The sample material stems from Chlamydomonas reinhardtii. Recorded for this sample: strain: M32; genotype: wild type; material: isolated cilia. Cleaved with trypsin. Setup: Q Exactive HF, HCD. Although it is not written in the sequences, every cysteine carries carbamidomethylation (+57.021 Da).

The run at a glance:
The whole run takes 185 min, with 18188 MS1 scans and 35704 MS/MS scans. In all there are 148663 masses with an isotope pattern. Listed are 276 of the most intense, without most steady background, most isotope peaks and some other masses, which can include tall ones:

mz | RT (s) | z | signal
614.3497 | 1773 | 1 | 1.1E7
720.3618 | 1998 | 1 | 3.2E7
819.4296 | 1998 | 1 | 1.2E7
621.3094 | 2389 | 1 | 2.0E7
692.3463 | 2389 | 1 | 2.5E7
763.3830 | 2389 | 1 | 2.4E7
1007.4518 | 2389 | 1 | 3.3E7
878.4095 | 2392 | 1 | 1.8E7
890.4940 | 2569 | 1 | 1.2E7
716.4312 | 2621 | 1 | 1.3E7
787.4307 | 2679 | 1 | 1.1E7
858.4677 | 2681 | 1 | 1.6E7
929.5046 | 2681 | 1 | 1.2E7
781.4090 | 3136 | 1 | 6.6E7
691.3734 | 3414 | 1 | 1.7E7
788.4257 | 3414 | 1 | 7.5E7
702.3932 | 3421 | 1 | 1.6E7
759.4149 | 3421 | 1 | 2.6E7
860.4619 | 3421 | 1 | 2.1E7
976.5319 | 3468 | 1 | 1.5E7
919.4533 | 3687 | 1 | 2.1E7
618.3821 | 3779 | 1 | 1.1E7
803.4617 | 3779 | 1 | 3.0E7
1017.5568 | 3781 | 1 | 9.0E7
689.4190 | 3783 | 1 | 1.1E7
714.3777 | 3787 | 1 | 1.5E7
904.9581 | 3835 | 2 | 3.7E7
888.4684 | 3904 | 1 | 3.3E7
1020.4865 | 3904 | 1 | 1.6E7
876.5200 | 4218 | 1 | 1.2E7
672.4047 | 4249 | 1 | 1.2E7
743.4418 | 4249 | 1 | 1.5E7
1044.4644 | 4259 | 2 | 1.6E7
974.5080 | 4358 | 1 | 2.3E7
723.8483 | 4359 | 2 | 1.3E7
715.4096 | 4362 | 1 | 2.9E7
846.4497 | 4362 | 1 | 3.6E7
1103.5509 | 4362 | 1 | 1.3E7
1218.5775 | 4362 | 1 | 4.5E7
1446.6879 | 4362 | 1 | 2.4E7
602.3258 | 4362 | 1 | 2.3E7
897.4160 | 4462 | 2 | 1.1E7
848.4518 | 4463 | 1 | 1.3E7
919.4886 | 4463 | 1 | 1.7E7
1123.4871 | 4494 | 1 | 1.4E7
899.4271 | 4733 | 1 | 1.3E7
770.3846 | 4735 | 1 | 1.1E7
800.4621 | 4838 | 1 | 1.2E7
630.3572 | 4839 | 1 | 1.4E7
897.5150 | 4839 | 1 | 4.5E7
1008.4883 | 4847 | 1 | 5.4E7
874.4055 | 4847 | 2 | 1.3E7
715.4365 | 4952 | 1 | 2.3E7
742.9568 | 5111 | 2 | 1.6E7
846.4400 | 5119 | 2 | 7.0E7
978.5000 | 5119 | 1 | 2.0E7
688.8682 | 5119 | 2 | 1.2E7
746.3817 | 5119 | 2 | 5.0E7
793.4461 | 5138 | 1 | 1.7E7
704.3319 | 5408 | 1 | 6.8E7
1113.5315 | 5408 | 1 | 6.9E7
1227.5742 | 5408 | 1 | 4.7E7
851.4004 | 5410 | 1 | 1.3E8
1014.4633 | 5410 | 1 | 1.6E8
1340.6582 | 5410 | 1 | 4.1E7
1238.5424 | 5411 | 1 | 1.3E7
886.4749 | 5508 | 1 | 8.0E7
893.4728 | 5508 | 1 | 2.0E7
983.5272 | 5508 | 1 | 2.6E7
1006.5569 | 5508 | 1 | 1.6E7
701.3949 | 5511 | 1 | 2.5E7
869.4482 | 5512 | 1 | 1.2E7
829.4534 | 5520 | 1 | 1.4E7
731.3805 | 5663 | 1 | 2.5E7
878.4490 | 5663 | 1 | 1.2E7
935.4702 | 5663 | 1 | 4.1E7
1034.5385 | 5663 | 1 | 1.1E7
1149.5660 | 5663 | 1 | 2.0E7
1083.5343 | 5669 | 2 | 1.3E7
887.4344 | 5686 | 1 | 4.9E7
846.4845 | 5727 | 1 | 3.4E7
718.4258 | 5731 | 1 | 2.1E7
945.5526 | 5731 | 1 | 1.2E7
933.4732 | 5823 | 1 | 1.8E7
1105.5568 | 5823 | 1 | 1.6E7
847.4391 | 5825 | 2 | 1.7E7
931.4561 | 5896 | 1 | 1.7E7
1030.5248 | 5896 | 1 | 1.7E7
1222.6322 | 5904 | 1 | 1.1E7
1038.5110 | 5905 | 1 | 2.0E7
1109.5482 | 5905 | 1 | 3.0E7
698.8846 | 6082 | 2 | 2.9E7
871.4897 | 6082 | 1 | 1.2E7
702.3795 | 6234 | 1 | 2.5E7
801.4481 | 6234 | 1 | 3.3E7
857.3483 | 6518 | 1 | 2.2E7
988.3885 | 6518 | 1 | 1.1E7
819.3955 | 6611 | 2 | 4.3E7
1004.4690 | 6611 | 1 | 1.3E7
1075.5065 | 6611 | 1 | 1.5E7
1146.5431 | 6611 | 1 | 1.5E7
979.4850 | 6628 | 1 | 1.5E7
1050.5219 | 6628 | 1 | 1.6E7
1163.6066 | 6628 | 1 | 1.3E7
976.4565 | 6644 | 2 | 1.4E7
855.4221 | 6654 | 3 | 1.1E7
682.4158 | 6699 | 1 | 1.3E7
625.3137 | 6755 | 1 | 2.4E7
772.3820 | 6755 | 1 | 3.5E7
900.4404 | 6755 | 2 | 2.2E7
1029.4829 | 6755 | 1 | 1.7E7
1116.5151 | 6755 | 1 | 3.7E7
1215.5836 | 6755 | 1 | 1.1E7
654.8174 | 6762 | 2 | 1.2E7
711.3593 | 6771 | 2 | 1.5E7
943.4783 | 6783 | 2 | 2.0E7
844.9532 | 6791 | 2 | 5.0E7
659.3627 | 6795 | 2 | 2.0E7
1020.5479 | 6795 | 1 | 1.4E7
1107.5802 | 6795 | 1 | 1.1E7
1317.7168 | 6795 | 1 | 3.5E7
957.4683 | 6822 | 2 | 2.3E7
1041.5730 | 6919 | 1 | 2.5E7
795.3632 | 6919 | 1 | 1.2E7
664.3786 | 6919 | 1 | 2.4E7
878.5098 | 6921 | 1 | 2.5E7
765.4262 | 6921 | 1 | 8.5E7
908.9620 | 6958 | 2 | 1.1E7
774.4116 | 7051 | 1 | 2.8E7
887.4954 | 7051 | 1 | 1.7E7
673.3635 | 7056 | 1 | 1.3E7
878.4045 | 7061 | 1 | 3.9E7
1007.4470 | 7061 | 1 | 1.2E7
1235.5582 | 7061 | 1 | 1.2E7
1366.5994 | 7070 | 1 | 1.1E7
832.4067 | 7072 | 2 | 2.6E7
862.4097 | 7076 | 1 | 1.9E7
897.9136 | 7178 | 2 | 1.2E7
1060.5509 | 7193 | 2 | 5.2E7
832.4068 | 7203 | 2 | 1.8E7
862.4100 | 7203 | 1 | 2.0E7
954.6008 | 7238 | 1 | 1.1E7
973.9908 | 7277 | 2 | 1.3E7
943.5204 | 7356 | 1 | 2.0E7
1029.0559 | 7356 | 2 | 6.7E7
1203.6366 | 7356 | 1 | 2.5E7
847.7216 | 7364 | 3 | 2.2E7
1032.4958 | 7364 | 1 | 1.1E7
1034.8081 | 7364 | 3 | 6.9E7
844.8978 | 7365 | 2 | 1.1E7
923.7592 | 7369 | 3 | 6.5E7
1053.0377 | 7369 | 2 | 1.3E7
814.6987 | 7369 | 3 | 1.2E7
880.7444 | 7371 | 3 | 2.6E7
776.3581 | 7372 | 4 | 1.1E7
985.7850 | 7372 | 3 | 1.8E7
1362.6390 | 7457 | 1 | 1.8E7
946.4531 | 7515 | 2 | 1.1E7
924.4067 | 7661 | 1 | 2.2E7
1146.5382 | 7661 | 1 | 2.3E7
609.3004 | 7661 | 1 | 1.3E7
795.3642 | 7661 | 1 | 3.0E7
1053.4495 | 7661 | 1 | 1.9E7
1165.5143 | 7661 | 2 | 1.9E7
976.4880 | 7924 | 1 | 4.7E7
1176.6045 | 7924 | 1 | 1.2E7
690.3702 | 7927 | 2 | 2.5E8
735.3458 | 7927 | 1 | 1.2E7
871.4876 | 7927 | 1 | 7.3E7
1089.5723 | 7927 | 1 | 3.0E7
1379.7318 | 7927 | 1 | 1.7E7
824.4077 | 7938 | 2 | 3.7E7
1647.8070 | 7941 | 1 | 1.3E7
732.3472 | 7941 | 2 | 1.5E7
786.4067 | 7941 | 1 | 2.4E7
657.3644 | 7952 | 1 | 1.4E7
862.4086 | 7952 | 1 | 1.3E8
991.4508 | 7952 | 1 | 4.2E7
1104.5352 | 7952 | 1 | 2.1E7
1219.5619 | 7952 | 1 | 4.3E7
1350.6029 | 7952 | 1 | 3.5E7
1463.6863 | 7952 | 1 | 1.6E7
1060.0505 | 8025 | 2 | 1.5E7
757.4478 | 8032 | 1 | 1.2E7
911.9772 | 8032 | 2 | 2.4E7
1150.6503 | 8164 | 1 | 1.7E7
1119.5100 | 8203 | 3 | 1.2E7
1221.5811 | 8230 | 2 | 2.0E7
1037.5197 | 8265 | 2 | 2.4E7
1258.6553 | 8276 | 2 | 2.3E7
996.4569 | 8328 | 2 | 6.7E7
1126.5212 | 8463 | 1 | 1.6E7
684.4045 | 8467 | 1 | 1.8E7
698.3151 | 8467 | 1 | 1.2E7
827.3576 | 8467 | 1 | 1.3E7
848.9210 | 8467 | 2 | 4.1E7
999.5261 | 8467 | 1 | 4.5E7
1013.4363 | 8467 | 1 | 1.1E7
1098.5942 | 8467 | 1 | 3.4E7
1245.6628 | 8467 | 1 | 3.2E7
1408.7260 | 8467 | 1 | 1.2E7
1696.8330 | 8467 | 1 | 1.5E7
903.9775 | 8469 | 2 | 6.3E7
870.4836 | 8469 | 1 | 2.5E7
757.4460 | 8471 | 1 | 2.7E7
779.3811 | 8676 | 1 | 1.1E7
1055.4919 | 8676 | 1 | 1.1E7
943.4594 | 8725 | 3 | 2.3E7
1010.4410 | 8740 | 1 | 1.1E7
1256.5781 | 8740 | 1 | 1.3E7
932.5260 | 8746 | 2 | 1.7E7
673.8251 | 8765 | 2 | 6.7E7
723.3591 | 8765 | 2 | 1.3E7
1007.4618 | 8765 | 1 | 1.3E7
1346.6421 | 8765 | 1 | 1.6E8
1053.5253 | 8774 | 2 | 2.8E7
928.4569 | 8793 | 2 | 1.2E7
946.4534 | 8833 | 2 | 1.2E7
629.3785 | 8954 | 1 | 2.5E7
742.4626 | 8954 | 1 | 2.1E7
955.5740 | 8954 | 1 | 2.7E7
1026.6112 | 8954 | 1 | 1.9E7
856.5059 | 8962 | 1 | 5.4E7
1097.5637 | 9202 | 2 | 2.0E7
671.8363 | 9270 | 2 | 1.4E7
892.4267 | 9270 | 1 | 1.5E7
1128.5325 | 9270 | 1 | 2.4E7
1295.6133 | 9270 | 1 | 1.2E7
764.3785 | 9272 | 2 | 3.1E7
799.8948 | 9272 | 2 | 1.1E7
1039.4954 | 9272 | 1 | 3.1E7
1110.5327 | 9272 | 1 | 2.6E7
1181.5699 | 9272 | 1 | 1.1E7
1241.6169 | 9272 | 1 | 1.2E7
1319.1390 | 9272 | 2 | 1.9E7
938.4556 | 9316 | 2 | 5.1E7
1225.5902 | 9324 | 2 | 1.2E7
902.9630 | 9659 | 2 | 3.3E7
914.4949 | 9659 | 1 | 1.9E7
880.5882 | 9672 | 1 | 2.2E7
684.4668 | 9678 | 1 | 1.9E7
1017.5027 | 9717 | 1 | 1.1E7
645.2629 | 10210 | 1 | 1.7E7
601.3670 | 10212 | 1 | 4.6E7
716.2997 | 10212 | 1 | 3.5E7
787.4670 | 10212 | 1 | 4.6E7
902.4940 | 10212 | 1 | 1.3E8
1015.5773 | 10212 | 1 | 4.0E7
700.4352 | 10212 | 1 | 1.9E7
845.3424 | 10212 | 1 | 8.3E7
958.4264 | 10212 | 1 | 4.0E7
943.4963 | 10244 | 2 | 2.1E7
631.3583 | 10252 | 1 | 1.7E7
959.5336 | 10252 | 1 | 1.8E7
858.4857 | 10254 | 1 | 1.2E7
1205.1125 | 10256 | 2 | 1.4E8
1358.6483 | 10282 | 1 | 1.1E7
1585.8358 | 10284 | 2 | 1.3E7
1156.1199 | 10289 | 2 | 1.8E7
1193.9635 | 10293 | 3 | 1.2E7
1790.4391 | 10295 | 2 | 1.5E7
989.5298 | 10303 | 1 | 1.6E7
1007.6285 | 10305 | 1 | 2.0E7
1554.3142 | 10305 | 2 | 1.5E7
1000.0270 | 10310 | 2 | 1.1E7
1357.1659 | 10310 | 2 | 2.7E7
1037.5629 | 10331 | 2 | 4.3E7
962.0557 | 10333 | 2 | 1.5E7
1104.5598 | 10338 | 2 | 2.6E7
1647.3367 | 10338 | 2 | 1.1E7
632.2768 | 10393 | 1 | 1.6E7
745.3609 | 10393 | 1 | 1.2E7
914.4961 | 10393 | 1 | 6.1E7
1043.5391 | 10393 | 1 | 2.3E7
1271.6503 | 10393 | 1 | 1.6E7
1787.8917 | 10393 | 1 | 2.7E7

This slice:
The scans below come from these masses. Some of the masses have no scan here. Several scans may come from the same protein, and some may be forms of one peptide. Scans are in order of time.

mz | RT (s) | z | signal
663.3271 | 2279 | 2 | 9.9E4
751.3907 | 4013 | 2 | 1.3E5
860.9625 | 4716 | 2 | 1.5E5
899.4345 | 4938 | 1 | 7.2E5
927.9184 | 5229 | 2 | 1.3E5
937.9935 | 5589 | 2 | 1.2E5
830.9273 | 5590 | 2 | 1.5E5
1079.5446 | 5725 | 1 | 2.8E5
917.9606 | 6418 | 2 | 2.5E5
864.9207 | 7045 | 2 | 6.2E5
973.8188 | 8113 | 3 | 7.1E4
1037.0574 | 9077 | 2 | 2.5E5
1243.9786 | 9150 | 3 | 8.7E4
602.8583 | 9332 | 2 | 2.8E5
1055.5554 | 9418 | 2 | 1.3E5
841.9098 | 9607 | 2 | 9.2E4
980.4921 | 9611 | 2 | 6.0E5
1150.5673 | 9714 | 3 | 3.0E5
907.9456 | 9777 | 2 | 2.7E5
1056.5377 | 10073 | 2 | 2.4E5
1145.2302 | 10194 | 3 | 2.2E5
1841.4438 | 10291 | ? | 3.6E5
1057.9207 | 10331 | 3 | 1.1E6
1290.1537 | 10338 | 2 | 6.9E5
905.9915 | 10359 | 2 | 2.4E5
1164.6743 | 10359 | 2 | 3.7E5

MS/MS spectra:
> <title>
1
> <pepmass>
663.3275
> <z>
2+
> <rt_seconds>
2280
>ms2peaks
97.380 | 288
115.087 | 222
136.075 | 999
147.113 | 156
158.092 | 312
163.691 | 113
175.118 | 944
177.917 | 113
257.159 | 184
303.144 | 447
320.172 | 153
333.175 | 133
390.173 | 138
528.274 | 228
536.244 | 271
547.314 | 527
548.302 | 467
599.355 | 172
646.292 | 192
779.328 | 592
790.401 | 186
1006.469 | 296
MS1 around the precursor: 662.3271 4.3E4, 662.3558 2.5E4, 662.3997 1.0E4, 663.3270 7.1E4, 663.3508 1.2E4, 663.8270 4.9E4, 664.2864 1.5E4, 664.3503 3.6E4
Match: YRTDQDVSSVR, probable, 90%
Annotation: 136.075 [immonium Y] | 158.092 [y1-NH3] | 175.118 [y1] | 257.159 [y2-NH3] | 303.144 [b2-NH3] | 320.172 [b2] | 390.173 [b6^2] | 536.244 [b4] | 547.314 [y5] | 646.292 [b5-H2O] | 779.328 [b6] | 790.401 [y7] | 1006.469 [y9]

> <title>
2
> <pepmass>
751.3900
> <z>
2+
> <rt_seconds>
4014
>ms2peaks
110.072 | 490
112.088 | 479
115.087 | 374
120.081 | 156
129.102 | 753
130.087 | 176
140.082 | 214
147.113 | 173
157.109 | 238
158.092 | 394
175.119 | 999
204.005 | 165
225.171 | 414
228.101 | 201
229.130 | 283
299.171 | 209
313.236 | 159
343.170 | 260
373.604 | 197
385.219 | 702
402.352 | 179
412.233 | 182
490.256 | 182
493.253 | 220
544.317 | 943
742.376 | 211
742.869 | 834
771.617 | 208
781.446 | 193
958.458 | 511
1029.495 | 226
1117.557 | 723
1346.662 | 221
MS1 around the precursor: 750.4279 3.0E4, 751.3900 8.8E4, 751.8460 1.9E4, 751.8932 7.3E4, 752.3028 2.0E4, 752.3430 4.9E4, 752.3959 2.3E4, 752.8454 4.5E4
Match: RLDAAASASDALNAR, probable, 90%
Annotation: 112.088 [immonium R-NH3] | 157.109 [y1-H2O] | 158.092 [y1-NH3] | 175.119 [y1] | 229.130 [y2-NH3] | 299.171 [internal ALN] | 343.170 [y3-NH3] | 385.219 [b3] | 544.317 [y5] | 742.376 [prec-H2O^2] | 742.869 [prec-NH3^2] | 958.458 [b10] | 1029.495 [b11] | 1117.557 [y12]

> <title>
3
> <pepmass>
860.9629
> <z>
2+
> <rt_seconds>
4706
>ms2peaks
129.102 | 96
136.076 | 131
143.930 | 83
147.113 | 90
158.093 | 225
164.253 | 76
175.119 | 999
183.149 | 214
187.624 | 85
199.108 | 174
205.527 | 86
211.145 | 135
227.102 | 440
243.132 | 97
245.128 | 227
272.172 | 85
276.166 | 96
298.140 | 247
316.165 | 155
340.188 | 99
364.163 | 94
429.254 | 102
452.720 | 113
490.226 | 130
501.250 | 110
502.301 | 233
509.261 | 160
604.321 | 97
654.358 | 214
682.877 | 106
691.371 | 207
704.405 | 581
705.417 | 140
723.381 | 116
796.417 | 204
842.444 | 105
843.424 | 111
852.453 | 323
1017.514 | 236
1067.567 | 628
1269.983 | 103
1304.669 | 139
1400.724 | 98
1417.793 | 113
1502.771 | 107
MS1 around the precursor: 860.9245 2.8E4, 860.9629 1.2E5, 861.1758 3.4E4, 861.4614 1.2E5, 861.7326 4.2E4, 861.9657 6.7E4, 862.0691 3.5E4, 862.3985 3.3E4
Match: LPEASRPHEPFALTR, probable, 90%
Annotation: 158.093 [y1-NH3] | 175.119 [y1] | 183.149 [a2] | 199.108 [internal PE-CO] | 211.145 [b2] | 227.102 [internal PE] | 245.128 [internal PF] | 276.166 [y2] | 298.140 [internal PEA] | 316.165 [internal PFA] | 340.188 [b3] | 364.163 [internal PHE] | 509.261 [b9^2] | 654.358 [b6] | 691.371 [y12^2] | 704.405 [y6] | 723.381 [b13^2] | 852.453 [prec-NH3^2] | 1017.514 [b9] | 1067.567 [y9]

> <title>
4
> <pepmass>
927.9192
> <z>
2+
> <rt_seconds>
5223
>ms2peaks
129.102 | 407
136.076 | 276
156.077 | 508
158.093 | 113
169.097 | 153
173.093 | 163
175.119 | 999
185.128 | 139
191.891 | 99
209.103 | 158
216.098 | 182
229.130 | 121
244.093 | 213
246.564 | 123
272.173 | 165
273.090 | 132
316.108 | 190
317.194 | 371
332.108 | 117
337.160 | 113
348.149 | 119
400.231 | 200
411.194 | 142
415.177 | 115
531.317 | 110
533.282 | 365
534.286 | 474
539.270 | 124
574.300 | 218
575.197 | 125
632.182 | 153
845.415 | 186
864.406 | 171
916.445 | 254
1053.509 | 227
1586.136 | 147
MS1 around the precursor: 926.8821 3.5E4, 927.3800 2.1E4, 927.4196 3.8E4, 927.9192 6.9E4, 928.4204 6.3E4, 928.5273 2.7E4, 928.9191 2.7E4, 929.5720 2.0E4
Match: NESEDVGAHAEAAAADAAR, probable, 90%
Annotation: 158.093 [y1-NH3] | 175.119 [y1] | 216.098 [a2] | 229.130 [y2-NH3] | 244.093 [b2] | 317.194 [y3] | 332.108 [internal SED] | 337.160 [internal GAHA] | 574.300 [y6] | 575.197 [b5] | 845.415 [y9] | 916.445 [y10] | 1053.509 [y11]

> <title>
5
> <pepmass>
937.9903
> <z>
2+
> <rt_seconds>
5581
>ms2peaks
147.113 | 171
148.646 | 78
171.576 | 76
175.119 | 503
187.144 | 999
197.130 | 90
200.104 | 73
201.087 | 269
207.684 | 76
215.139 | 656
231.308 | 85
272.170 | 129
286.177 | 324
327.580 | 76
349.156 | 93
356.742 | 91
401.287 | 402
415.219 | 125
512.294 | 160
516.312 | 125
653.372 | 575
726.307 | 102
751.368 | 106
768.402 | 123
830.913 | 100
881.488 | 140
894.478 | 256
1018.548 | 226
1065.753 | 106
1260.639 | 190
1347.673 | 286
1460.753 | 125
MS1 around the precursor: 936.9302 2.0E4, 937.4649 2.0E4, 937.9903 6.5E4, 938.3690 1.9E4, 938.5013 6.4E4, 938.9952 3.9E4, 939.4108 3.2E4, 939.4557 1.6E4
Match: TLAELSGGQHLDHDLIR, secure, 99%
Annotation: 175.119 [y1] | 187.144 [a2] | 197.130 [b2-H2O] | 201.087 [internal AE] | 215.139 [b2] | 286.177 [b3] | 401.287 [y3] | 415.219 [b4] | 516.312 [y4] | 653.372 [y5] | 751.368 [y6-NH3] | 768.402 [y6] | 830.913 [y15^2] | 881.488 [y7] | 1018.548 [y8] | 1260.639 [y11] | 1347.673 [y12] | 1460.753 [y13]

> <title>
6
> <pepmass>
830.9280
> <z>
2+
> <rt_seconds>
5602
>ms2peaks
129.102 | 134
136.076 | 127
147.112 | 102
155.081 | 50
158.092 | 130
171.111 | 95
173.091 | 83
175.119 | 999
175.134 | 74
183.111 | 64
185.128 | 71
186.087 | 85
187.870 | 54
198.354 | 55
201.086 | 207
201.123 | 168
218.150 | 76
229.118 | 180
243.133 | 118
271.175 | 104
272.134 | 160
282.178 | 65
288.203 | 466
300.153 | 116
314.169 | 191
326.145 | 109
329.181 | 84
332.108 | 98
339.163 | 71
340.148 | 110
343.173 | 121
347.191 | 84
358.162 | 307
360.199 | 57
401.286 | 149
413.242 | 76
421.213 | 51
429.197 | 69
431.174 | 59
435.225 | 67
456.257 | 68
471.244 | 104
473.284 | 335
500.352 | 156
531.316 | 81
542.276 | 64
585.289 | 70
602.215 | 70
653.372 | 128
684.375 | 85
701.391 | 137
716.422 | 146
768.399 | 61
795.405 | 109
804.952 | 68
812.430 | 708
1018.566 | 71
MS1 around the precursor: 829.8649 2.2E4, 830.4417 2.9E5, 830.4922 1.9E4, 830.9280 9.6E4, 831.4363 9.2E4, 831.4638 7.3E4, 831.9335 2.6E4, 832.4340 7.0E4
Relative to scan 5, the neutral mass is about 214.12 Da lighter. The two peak together, so the shorter may have broken off the longer in the ion source. Recurring here: that scan's y1, y3, y5 and y6.
Match: AELSGGQHLDHDLIR, secure, 99%
Annotation: 158.092 [y1-NH3] | 173.091 [a2] | 175.119 [y1] | 201.086 [b2] | 271.175 [y2-NH3] | 288.203 [y2] | 314.169 [b3] | 401.286 [y3] | 653.372 [y5] | 768.399 [y6] | 795.405 [y14^2]

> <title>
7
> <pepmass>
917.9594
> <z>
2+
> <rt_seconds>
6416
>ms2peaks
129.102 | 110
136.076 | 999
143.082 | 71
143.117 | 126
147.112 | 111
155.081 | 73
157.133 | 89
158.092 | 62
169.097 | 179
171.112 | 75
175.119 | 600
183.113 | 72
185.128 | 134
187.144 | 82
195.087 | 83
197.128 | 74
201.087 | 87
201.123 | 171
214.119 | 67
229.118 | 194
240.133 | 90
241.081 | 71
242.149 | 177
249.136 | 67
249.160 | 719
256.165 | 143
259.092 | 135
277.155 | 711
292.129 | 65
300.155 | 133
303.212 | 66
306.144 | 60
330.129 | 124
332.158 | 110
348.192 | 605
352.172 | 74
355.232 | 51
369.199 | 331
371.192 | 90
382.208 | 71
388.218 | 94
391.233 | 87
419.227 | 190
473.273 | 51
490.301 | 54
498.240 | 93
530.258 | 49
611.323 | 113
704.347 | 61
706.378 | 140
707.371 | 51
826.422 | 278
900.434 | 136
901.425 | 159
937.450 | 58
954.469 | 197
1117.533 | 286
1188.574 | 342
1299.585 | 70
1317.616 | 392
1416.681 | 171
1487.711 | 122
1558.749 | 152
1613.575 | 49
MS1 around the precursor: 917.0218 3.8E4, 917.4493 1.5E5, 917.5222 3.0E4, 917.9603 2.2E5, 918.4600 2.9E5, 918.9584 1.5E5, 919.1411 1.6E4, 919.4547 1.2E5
Match: YLAAVEAYQSQLEGHR, secure, 99%
Annotation: 136.076 [immonium Y] | 143.082 [internal AA] | 143.117 [internal AV-CO] | 157.133 [internal LA-CO] | 158.092 [y1-NH3] | 171.112 [internal AV] | 175.119 [y1] | 185.128 [internal LA] | 195.087 [internal GH] | 201.087 [internal EA] | 201.123 [internal VE-CO] | 229.118 [internal VE] | 242.149 [internal QL] | 249.160 [a2] | 256.165 [internal LAA] | 277.155 [b2] | 292.129 [internal YQ] | 300.155 [internal AVE] | 348.192 [b3] | 352.172 [y3-NH3] | 355.232 [internal LAAV] | 369.199 [y3] | 371.192 [internal QLE] | 391.233 [a4] | 419.227 [b4] | 498.240 [y4] | 611.323 [y5] | 826.422 [y7] | 937.450 [y8-NH3] | 954.469 [y8] | 1117.533 [y9] | 1188.574 [y10] | 1299.585 [y11-H2O] | 1317.616 [y11] | 1416.681 [y12] | 1487.711 [y13] | 1558.749 [y14]

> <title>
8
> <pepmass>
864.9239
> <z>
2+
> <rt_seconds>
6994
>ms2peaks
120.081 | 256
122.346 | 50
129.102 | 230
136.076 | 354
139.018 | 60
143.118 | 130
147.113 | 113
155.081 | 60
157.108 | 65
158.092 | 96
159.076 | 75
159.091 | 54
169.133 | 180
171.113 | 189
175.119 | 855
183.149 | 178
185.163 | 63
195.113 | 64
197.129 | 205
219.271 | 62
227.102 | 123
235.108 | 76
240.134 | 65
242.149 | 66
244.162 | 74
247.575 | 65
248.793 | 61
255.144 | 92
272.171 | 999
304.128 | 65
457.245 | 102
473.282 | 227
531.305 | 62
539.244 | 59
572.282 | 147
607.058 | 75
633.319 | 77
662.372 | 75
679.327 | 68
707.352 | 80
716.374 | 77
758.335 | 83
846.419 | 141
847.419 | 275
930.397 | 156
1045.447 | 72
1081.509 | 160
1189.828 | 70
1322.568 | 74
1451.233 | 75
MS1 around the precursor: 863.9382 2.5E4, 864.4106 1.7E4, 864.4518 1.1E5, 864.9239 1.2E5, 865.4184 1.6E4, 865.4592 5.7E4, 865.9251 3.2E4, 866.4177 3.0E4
Match: AVASYGVSFMGADAGAVR, probable, 90%
Annotation: 120.081 [immonium F] | 136.076 [immonium Y] | 143.118 [a2] | 157.108 [y1-H2O] | 158.092 [y1-NH3] | 171.113 [b2] | 175.119 [y1] | 242.149 [b3] | 473.282 [y5] | 716.374 [y8] | 1081.509 [y11]

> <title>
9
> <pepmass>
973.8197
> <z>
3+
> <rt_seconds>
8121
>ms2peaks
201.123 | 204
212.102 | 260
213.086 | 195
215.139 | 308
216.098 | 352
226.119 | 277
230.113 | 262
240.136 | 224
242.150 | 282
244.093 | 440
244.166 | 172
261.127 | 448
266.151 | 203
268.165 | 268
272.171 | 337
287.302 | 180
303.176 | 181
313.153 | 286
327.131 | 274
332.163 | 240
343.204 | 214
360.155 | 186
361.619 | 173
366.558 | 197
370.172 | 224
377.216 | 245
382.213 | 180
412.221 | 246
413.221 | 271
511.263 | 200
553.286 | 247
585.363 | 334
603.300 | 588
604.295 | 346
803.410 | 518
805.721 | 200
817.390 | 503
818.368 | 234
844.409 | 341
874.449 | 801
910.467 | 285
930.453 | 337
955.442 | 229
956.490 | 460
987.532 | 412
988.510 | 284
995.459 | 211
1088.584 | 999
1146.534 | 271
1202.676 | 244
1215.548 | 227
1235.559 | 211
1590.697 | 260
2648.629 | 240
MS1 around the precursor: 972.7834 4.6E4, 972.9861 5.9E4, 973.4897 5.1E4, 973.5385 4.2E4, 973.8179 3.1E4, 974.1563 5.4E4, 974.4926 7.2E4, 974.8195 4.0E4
Match: LM(ox)AYHGQLTDSIEDQLTLASIHYQR, probable, 90%
Annotation: 261.127 [b2] | 268.165 [b3-CH4SO] | 303.176 [y2] | 332.163 [b3] | 603.300 [y4] | 803.410 [y6] | 874.449 [y7] | 930.453 [b8] | 987.532 [y8] | 1088.584 [y9] | 1146.534 [b10] | 1215.548 [b11-H2O] | 1590.697 [b14]

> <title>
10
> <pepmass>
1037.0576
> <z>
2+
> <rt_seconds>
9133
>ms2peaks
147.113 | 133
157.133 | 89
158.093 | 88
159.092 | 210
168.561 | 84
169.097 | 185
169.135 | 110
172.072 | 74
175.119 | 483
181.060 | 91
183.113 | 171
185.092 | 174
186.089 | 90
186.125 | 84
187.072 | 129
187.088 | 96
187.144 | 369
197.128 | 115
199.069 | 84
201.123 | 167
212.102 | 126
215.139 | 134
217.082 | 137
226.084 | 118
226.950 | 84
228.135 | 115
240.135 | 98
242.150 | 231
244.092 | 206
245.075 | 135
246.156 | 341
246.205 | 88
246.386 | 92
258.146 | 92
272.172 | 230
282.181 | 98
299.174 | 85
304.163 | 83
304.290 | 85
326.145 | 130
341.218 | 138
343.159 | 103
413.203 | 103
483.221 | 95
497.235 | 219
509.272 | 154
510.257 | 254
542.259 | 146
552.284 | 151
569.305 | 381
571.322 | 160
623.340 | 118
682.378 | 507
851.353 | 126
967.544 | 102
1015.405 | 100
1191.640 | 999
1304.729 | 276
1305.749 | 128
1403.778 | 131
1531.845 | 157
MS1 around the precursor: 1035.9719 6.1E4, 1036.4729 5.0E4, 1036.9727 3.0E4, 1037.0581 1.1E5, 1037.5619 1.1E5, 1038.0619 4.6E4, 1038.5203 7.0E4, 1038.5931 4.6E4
Match: GGENALQVLPPLSDIPPEAR, probable, 90%
Annotation: 158.093 [y1-NH3] | 175.119 [y1] | 226.084 [b3-H2O] | 244.092 [b3] | 246.156 [y2] | 341.218 [internal LQV] | 413.203 [internal PLSD] | 510.257 [internal PPLSD] | 542.259 [b6] | 552.284 [y5-NH3] | 569.305 [y5] | 623.340 [internal PPLSDI] | 682.378 [y6] | 1191.640 [y11] | 1304.729 [y12] | 1403.778 [y13] | 1531.845 [y14]

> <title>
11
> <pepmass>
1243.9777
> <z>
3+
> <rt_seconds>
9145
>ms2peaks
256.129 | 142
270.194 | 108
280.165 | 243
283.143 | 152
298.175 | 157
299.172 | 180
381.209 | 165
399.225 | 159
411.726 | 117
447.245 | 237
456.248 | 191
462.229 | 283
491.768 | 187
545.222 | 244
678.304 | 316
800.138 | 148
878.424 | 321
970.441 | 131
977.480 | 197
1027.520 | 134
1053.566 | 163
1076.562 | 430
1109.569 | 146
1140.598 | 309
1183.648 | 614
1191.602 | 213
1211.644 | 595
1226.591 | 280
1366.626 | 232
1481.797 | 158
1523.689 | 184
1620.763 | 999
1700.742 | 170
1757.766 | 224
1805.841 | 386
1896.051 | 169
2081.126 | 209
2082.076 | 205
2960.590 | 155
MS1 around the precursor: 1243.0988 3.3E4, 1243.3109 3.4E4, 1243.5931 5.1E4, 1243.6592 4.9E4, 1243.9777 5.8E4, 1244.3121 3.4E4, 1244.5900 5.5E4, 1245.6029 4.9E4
Match: LRPESAVSAAASAPSLTSLLGQPASSSDVVSISEASER with an M+2 precursor, probable, 90%
Annotation: 256.129 [internal SAP] | 270.194 [b2] | 280.165 [internal PSL-H2O] | 298.175 [internal PSL] | 299.172 [internal LGQ] | 399.225 [internal PSLT] | 411.726 [b8-H2O^2] | 447.245 [b9-H2O^2] | 456.248 [b9^2] | 462.229 [y4] | 491.768 [b10^2] | 545.222 [internal PASSSD] | 678.304 [y6] | 878.424 [y8] | 977.480 [y9] | 1053.566 [b11] | 1076.562 [y10] | 1140.598 [b12] | 1191.602 [y11] | 1211.644 [b13] | 1523.689 [y15] | 1620.763 [y16] | 1805.841 [y18]

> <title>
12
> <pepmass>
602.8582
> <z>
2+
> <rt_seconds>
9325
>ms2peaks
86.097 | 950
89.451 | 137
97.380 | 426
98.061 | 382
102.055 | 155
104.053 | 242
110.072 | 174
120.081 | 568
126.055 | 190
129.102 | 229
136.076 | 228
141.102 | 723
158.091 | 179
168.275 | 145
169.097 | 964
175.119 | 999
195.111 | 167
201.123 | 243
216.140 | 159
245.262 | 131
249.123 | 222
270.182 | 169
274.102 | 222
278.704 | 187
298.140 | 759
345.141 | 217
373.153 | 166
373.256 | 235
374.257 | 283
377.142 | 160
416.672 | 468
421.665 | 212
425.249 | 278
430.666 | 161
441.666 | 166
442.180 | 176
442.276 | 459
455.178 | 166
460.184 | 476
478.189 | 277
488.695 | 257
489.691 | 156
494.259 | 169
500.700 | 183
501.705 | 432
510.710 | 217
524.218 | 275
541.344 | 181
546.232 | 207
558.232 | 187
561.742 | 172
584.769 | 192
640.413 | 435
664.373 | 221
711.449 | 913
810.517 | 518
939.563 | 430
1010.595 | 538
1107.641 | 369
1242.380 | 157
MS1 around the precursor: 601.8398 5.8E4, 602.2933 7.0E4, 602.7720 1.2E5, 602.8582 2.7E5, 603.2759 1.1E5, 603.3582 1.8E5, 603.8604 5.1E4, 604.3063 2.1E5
Match: PPAEVAVVPVAR, secure, 99%
Annotation: 102.055 [immonium E] | 158.091 [y1-NH3] | 175.119 [y1] | 195.111 [b2] | 270.182 [internal VAV] | 298.140 [internal PAE] | 425.249 [y4-NH3] | 442.276 [y4] | 494.259 [b5] | 541.344 [y5] | 640.413 [y6] | 711.449 [y7] | 810.517 [y8] | 939.563 [y9] | 1010.595 [y10] | 1107.641 [y11]

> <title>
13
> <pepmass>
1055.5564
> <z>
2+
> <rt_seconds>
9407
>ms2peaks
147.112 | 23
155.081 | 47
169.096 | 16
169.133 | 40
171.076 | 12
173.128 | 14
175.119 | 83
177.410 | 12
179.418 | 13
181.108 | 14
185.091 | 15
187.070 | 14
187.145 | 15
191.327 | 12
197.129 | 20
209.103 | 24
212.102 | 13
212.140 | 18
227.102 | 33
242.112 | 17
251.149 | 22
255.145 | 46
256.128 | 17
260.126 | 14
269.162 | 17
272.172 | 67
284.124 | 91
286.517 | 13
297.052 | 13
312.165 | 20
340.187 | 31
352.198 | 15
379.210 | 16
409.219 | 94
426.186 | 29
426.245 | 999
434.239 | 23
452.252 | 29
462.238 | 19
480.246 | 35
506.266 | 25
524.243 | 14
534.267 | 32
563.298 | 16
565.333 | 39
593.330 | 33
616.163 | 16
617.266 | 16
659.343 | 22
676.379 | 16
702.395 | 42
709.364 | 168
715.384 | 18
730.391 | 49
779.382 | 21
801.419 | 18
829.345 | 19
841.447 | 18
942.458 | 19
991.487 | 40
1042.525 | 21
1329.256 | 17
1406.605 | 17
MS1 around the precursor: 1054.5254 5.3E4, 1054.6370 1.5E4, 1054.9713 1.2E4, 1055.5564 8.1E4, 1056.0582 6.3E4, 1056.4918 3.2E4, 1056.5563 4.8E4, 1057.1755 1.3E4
Match: PVGPELHASATLIDPADPGPR, probable, 90%
Annotation: 155.081 [internal GP] | 169.096 [internal PA] | 169.133 [a2] | 175.119 [y1] | 181.108 [internal HA-CO] | 187.070 [internal AD] | 197.129 [b2] | 209.103 [internal HA] | 227.102 [internal PE] | 242.112 [internal SAT-H2O] | 251.149 [internal LH] | 255.145 [y2-NH3] | 260.126 [internal SAT] | 272.172 [y2] | 284.124 [internal GPE] | 312.165 [y3-NH3] | 340.187 [internal PEL] | 409.219 [y4-NH3] | 426.245 [y4] | 452.252 [a5] | 462.238 [b5-H2O] | 480.246 [b5] | 524.243 [y5-NH3] | 565.333 [a6] | 593.330 [b6] | 702.395 [a7] | 709.364 [y7] | 730.391 [b7] | 801.419 [b8] | 1042.525 [b11-H2O]

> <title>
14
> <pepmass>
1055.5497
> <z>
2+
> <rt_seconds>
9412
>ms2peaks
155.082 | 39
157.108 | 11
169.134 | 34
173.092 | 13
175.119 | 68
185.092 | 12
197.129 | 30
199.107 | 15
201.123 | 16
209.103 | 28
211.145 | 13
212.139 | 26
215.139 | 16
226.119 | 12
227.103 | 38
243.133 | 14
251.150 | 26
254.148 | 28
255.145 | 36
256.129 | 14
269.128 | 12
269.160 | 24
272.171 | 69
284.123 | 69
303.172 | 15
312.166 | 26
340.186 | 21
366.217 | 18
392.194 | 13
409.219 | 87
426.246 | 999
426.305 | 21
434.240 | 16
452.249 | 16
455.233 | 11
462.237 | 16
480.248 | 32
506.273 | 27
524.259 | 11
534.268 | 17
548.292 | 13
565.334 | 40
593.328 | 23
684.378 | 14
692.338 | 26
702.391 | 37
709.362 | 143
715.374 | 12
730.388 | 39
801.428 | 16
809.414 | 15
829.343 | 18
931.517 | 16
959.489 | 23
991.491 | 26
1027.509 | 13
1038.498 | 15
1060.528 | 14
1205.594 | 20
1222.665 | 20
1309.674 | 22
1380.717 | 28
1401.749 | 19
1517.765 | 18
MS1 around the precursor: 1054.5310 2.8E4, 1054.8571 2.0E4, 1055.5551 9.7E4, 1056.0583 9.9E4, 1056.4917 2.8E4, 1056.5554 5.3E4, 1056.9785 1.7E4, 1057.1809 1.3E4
The same precursor as scan 13 and at about the same time. The peaks in common include scan 13's b5, b6, b7, b8, y1, y2, y4 and y7.
Match: PVGPELHASATLIDPADPGPR, secure, 99%
Annotation: 155.082 [internal GP] | 157.108 [y1-H2O] | 169.134 [a2] | 173.092 [internal AT] | 175.119 [y1] | 197.129 [b2] | 199.107 [internal PE-CO] | 209.103 [internal HA] | 215.139 [internal TL] | 227.103 [internal PE] | 243.133 [internal EL] | 251.150 [internal LH] | 254.148 [b3] | 255.145 [y2-NH3] | 272.171 [y2] | 284.123 [internal GPE] | 312.166 [y3-NH3] | 340.186 [internal PEL] | 409.219 [y4-NH3] | 426.246 [y4] | 452.249 [a5] | 462.237 [b5-H2O] | 480.248 [b5] | 565.334 [a6] | 593.328 [b6] | 692.338 [y7-NH3] | 702.391 [a7] | 709.362 [y7] | 730.388 [b7] | 801.428 [b8] | 959.489 [b10] | 1060.528 [b11] | 1205.594 [y12-NH3] | 1222.665 [y12] | 1309.674 [y13] | 1380.717 [y14] | 1401.749 [b14] | 1517.765 [y15]

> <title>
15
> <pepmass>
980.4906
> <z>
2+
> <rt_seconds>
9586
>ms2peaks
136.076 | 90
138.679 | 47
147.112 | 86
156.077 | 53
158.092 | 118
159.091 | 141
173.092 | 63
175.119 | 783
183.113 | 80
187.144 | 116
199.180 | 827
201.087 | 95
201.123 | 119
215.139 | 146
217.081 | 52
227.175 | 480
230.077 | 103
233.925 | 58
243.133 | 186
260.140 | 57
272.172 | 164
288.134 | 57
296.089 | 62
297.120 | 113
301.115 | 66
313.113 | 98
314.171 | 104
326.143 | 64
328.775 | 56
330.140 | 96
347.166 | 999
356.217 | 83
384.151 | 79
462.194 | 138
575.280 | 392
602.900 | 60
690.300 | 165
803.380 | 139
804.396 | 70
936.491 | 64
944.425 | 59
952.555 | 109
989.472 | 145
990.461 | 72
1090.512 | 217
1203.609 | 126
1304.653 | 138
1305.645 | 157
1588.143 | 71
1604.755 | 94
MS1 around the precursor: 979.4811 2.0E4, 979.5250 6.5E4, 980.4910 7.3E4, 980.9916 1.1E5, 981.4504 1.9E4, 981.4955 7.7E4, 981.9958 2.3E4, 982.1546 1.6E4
Match: LLEANDTLTWLDLDGDR, secure, 99%
Annotation: 158.092 [y1-NH3] | 159.091 [immonium W] | 173.092 [internal EA-CO] | 175.119 [y1] | 187.144 [internal TL-CO] | 199.180 [a2] | 201.087 [internal EA] | 215.139 [internal TL] | 217.081 [internal DT] | 227.175 [b2] | 230.077 [internal ND] | 243.133 [internal LE] | 260.140 [internal TW-CO] | 288.134 [internal TW] | 301.115 [internal AND] | 314.171 [internal LEA] | 330.140 [y3-NH3] | 347.166 [y3] | 356.217 [b3] | 462.194 [y4] | 575.280 [y5] | 690.300 [y6] | 803.380 [y7] | 989.472 [y8] | 1090.512 [y9] | 1203.609 [y10] | 1304.653 [y11] | 1305.645 [y11 isotope] | 1604.755 [y14]

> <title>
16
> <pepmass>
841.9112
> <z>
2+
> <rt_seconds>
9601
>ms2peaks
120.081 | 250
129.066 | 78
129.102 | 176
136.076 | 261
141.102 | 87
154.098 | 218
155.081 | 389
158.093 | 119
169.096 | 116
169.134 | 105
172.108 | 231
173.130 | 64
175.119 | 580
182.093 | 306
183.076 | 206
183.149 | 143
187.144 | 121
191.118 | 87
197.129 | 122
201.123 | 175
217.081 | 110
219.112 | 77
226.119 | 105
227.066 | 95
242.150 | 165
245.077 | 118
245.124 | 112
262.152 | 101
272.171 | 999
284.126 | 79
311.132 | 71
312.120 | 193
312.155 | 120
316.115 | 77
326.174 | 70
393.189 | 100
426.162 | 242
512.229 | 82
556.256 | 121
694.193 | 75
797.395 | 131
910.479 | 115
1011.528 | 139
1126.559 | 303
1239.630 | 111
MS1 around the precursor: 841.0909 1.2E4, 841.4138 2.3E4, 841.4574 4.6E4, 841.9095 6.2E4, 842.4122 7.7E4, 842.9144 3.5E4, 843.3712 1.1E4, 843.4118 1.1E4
Match: QAEDIDTLLQYMSR, secure, 99%
Annotation: 136.076 [immonium Y] | 158.093 [y1-NH3] | 172.108 [a2] | 175.119 [y1] | 182.093 [b2-H2O] | 183.076 [b2-NH3] | 217.081 [internal DT] | 227.066 [internal ED-H2O] | 242.150 [internal LQ] | 245.077 [internal ED] | 245.124 [y2-NH3] | 262.152 [y2] | 311.132 [b3-H2O] | 312.120 [b3-NH3] | 316.115 [internal AED] | 393.189 [y3] | 426.162 [b4-H2O] | 556.256 [y4] | 797.395 [y6] | 910.479 [y7] | 1011.528 [y8] | 1126.559 [y9] | 1239.630 [y10]

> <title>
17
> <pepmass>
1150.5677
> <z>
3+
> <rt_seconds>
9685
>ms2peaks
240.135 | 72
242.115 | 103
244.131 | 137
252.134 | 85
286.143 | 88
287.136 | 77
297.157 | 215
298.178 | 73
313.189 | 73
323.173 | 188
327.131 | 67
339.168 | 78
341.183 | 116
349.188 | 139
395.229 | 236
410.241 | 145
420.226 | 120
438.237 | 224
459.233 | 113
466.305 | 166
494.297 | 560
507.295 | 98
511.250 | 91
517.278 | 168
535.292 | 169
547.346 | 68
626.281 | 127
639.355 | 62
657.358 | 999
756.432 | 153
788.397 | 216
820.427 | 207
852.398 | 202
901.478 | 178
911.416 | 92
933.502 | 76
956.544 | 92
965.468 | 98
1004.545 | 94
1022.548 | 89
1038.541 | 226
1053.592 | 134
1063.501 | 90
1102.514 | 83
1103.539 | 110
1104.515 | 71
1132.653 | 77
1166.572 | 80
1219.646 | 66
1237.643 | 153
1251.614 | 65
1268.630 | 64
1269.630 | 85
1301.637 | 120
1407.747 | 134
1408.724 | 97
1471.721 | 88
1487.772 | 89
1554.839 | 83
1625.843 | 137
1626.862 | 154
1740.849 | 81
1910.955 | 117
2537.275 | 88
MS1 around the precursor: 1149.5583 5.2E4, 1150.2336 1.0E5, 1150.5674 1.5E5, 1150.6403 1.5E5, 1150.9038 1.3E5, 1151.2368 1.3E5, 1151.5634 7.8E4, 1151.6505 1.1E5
Match: AATAPPPGSVPEGGGLDGLDAFGLAQHISLESM(ox)NR with an M+1 precursor, uncertain, 60%
Annotation: 244.131 [b3] | 297.157 [b4-H2O] | 459.233 [y4-CH4SO] | 852.398 [y7] | 901.478 [y8-CH4SO] | 965.468 [y8] | 1038.541 [y9-CH4SO] | 1102.514 [y9] | 1301.637 [y11] | 1471.721 [y13] | 1625.843 [y15-CH4SO]

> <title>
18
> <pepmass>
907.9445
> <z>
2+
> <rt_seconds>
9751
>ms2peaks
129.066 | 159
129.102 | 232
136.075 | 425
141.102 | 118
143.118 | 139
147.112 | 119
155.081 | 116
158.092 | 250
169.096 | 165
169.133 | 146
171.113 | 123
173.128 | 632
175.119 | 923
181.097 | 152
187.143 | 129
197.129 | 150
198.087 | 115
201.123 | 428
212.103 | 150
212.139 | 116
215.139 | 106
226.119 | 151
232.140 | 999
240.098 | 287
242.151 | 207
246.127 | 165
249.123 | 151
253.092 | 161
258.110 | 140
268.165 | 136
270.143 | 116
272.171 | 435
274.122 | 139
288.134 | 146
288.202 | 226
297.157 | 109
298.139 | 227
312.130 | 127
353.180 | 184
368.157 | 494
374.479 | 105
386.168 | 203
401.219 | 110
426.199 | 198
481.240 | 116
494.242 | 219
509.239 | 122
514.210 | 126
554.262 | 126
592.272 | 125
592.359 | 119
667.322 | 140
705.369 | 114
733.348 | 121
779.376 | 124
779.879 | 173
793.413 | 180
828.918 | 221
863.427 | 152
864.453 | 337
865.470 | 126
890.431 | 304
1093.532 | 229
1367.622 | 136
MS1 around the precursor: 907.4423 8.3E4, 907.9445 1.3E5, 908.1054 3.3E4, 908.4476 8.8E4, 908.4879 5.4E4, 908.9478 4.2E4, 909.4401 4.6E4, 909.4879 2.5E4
Match: SLFTCLNDASLVFDGR, probable, 90%
Annotation: 158.092 [y1-NH3] | 173.128 [a2] | 175.119 [y1] | 201.123 [b2] | 232.140 [y2] | 481.240 [y9-H2O^2] | 494.242 [y4] | 793.413 [y7] | 864.453 [y8] | 1093.532 [y10]

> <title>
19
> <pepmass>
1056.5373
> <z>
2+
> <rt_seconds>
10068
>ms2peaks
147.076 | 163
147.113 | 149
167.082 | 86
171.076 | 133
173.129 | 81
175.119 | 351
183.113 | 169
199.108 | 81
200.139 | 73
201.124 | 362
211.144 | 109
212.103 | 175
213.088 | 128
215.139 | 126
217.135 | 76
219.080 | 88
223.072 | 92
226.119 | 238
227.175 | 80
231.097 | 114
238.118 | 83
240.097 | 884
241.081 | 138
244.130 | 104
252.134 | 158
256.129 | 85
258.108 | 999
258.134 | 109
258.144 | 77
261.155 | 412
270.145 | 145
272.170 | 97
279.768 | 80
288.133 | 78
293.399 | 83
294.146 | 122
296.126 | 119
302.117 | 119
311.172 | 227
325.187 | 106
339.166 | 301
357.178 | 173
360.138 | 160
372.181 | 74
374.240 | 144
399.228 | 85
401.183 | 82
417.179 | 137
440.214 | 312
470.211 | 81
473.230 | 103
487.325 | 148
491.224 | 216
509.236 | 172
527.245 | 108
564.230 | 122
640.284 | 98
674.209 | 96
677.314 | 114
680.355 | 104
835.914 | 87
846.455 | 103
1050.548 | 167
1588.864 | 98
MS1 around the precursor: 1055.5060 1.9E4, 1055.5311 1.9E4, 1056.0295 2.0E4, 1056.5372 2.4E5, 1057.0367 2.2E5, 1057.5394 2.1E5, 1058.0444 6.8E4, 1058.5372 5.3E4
Match: EQVTSMLSSVGFTEELLNK, probable, 90%
Annotation: 147.113 [y1] | 240.097 [b2-H2O] | 241.081 [b2-NH3] | 244.130 [y2-NH3] | 258.108 [b2] | 261.155 [y2] | 339.166 [b3-H2O] | 357.178 [b3] | 360.138 [internal TEE] | 374.240 [y3] | 440.214 [b4-H2O] | 487.325 [y4] | 527.245 [b5-H2O] | 846.455 [y7] | 1050.548 [y9]

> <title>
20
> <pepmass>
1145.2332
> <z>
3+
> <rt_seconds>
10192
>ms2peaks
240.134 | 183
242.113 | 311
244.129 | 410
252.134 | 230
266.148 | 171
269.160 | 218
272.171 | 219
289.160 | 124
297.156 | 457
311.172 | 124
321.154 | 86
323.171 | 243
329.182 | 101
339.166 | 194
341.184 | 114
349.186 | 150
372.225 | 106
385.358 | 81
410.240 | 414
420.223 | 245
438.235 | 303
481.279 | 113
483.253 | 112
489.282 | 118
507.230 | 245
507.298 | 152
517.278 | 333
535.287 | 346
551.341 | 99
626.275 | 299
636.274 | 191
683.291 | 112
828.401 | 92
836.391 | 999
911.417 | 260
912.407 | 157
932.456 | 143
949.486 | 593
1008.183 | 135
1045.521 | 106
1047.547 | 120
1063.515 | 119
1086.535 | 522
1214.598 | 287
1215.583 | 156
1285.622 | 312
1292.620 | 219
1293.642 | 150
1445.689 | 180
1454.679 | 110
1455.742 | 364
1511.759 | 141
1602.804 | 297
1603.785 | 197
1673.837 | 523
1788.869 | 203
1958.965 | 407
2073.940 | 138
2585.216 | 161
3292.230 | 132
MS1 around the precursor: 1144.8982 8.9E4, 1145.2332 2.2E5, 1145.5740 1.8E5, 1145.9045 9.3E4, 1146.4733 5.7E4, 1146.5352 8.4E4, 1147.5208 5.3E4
Match: AATAPPPGSVPEGGGLDGLDAFGLAQHISLESMNR with an M+1 precursor, probable, 90%
Annotation: 242.113 [internal PGS] | 244.129 [b3] | 252.134 [internal PPG] | 266.148 [internal APP] | 289.160 [y2] | 297.156 [b4-H2O] | 339.166 [internal PPGS] | 349.186 [internal PPPG] | 438.235 [internal PPGSV] | 507.230 [y4] | 535.287 [internal PPPGSV] | 636.274 [y5] | 836.391 [y7] | 932.456 [y8-NH3] | 949.486 [y8] | 1086.535 [y9] | 1214.598 [y10] | 1285.622 [y11] | 1292.620 [y25^2] | 1455.742 [y13] | 1602.804 [y14] | 1673.837 [y15] | 1788.869 [y16] | 1958.965 [y18]

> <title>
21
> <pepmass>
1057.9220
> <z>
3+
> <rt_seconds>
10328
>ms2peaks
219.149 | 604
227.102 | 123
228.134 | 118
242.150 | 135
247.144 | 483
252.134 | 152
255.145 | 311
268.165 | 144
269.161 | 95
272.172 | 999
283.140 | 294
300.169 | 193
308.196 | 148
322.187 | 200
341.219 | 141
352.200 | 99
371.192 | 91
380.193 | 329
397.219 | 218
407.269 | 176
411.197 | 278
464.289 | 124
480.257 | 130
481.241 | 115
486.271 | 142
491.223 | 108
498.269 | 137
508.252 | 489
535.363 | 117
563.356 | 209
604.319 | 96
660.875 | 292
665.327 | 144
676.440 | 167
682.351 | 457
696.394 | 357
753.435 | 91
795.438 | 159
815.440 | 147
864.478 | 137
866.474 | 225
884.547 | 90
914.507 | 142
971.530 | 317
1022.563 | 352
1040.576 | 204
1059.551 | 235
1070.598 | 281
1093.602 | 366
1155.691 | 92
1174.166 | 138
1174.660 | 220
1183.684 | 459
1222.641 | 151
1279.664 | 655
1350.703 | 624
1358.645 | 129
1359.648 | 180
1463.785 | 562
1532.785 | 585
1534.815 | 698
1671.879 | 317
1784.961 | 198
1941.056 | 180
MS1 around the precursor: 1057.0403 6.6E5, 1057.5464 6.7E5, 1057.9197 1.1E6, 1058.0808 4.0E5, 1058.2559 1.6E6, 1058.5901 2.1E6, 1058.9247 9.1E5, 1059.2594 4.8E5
Match: FVAPPGQQPPLVGVLHALAGEAGVALPSPEPR, secure, 99%
Annotation: 219.149 [a2] | 227.102 [internal PE] | 228.134 [internal AGV] | 242.150 [internal LAG] | 247.144 [b2] | 252.134 [internal PPG] | 255.145 [y2-NH3] | 268.165 [internal VAP] | 272.172 [y2] | 283.140 [internal PGQ] | 300.169 [b3-H2O] | 308.196 [internal PPL] | 322.187 [internal LHA] | 341.219 [internal GVAL] | 371.192 [internal LAGE] | 380.193 [internal PPGQ] | 397.219 [b4-H2O] | 411.197 [internal PGQQ] | 464.289 [internal PPLVG] | 480.257 [y4-H2O] | 481.241 [y4-NH3] | 498.269 [y4] | 508.252 [internal PPGQQ] | 563.356 [internal PPLVGV] | 665.327 [y6-NH3] | 682.351 [y6] | 795.438 [y7] | 866.474 [y8] | 1022.563 [y10] | 1093.602 [y11] | 1174.166 [y24^2] | 1174.660 [y24^2 isotope] | 1222.641 [y12] | 1279.664 [y13] | 1350.703 [y14] | 1463.785 [y15] | 1534.815 [y16] | 1671.879 [y17] | 1784.961 [y18] | 1941.056 [y20]

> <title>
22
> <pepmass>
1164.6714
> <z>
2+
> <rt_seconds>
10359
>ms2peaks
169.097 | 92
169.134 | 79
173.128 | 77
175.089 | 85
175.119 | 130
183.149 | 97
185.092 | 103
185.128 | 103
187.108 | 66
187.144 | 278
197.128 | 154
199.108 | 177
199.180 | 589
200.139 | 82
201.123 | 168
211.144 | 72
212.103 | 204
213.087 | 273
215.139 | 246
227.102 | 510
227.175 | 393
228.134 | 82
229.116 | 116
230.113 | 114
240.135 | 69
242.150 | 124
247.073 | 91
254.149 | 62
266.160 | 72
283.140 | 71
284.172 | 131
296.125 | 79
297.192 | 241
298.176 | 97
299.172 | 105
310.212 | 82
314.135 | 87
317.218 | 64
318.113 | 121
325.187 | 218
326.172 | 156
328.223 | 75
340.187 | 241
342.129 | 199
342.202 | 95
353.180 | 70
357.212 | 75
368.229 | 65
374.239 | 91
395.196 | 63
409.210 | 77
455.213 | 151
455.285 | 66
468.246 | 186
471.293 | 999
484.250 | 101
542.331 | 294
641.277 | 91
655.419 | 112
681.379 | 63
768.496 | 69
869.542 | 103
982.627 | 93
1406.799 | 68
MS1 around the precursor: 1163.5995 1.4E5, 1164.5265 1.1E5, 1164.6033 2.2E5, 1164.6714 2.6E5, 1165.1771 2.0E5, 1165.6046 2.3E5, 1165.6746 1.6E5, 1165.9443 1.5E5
Match: LLLDPELQFNYLTLLAPGGIK, secure, 99%
Annotation: 199.180 [a2] | 212.103 [internal PGG] | 227.175 [b2] | 228.134 [internal GGI] | 283.140 [internal APGG] | 310.212 [internal LTL-H2O] | 317.218 [y3] | 325.187 [internal PGGI] | 326.172 [internal LDP] | 328.223 [internal LTL] | 340.187 [internal PEL] | 342.129 [internal DPE] | 342.202 [internal LLD] | 357.212 [y4-NH3] | 374.239 [y4] | 455.213 [internal LDPE] | 455.285 [b4] | 468.246 [internal PELQ] | 471.293 [y5] | 542.331 [y6] | 655.419 [y7] | 681.379 [b6] | 768.496 [y8] | 869.542 [y9] | 982.627 [y10] | 1406.799 [y13]

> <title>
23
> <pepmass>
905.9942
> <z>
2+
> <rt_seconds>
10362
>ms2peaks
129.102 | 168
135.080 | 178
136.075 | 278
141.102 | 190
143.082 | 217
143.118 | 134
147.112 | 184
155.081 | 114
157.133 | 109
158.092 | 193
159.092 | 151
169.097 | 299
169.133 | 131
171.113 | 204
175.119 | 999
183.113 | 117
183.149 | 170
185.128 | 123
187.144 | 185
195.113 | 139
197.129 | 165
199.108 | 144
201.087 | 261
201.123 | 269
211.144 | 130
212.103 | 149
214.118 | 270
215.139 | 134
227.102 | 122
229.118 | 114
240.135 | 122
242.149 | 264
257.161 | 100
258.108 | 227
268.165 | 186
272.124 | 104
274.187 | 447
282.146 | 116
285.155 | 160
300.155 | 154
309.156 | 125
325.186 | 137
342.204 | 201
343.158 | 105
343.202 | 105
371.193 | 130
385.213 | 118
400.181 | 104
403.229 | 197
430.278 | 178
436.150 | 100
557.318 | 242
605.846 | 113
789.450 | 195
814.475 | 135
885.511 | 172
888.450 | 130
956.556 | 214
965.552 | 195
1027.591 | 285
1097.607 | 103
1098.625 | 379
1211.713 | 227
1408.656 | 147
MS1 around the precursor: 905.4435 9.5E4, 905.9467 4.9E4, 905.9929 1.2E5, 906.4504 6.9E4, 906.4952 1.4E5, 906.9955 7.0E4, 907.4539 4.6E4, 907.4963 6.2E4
Match: AAAADAELAAAAAALEAALR, secure, 99%
Annotation: 143.082 [b2] | 158.092 [y1-NH3] | 175.119 [y1] | 214.118 [b3] | 257.161 [a4] | 258.108 [internal AAD] | 272.124 [internal EAA] | 285.155 [b4] | 400.181 [b5] | 430.278 [y4] | 814.475 [y8] | 885.511 [y9] | 956.556 [y10] | 1027.591 [y11] | 1098.625 [y12] | 1211.713 [y13]

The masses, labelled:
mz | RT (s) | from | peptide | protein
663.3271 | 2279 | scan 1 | YRTDQDVSSVR | DRC1
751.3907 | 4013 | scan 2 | RLDAAASASDALNAR | Uncharacterized protein (A0A2K3CT47)
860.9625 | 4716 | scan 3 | LPEASRPHEPFALTR | CFAP61
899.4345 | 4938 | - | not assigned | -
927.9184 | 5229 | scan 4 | NESEDVGAHAEAAAADAAR | Uncharacterized protein (A0A2K3CT47)
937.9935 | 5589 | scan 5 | TLAELSGGQHLDHDLIR | DYF13
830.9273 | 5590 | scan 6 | AELSGGQHLDHDLIR | DYF13
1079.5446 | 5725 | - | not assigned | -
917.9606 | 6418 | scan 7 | YLAAVEAYQSQLEGHR | DRC1
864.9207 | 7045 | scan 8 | AVASYGVSFMGADAGAVR | Uncharacterized protein (A0A2K3CT47)
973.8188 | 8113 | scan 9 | LM(ox)AYHGQLTDSIEDQLTLASIHYQR | DYF13
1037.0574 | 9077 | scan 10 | GGENALQVLPPLSDIPPEAR | DYF13
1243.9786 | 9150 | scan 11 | LRPESAVSAAASAPSLTSLLGQPASSSDVVSISEASER with an M+2 precursor | Uncharacterized protein (A0A2K3CT47)
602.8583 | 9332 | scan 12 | PPAEVAVVPVAR | Uncharacterized protein (A0A2K3CT47)
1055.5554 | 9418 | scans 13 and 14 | PVGPELHASATLIDPADPGPR | CFAP61
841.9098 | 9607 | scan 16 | QAEDIDTLLQYMSR | DRC1
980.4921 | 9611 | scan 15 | LLEANDTLTWLDLDGDR | Uncharacterized protein (A0A2K3CQ70)
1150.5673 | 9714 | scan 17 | AATAPPPGSVPEGGGLDGLDAFGLAQHISLESM(ox)NR with an M+1 precursor (uncertain) | Uncharacterized protein (A0A2K3CQ70), if the peptide is right
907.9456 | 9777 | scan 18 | SLFTCLNDASLVFDGR | CFAP61
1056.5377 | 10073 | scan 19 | EQVTSMLSSVGFTEELLNK | Elongation factor 3 (A8ISZ1)
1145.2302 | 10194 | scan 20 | AATAPPPGSVPEGGGLDGLDAFGLAQHISLESMNR with an M+1 precursor | Uncharacterized protein (A0A2K3CQ70)
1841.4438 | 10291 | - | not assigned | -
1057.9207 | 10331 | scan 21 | FVAPPGQQPPLVGVLHALAGEAGVALPSPEPR | CFAP61
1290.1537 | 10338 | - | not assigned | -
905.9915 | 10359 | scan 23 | AAAADAELAAAAAALEAALR | Uncharacterized protein (A0A2K3CT47)
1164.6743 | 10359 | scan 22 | LLLDPELQFNYLTLLAPGGIK | CFAP61

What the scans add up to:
- Scans 1, 7 and 16: 3 peptides of Dynein regulatory complex protein 1 (DRC1, P0DL09). These scans cover residues 64-74, 172-185 and 238-253 of its 698 residues.
- Scans 2, 4, 8, 11, 12 and 23: 6 peptides of Uncharacterized protein (CHLRE_16g654800v5, A0A2K3CT47). These scans cover residues 948-959, 1527-1564, 1761-1780, 2158-2175, 2373-2387 and 2447-2465 of its 3392 residues.
- Scans 3, 13, 14, 18, 21 and 22: 5 peptides of Cilia- and flagella-associated protein 61 (CFAP61, A8IF44). These scans cover residues 197-211, 659-679, 804-835, 845-865 and 884-899 of its 1147 residues.
- Scans 5, 6, 9 and 10: 4 peptides of Intraflagellar transport protein 56 (DYF13, A8JA42). These scans cover residues 140-164, 245-261 and 269-288 of its 555 residues.
- Scans 15 and 20: 2 peptides of Uncharacterized protein (CHLRE_17g718750v5, A0A2K3CQ70). These scans cover residues 40-56 and 265-299 of its 673 residues. Scan 17 may belong here too.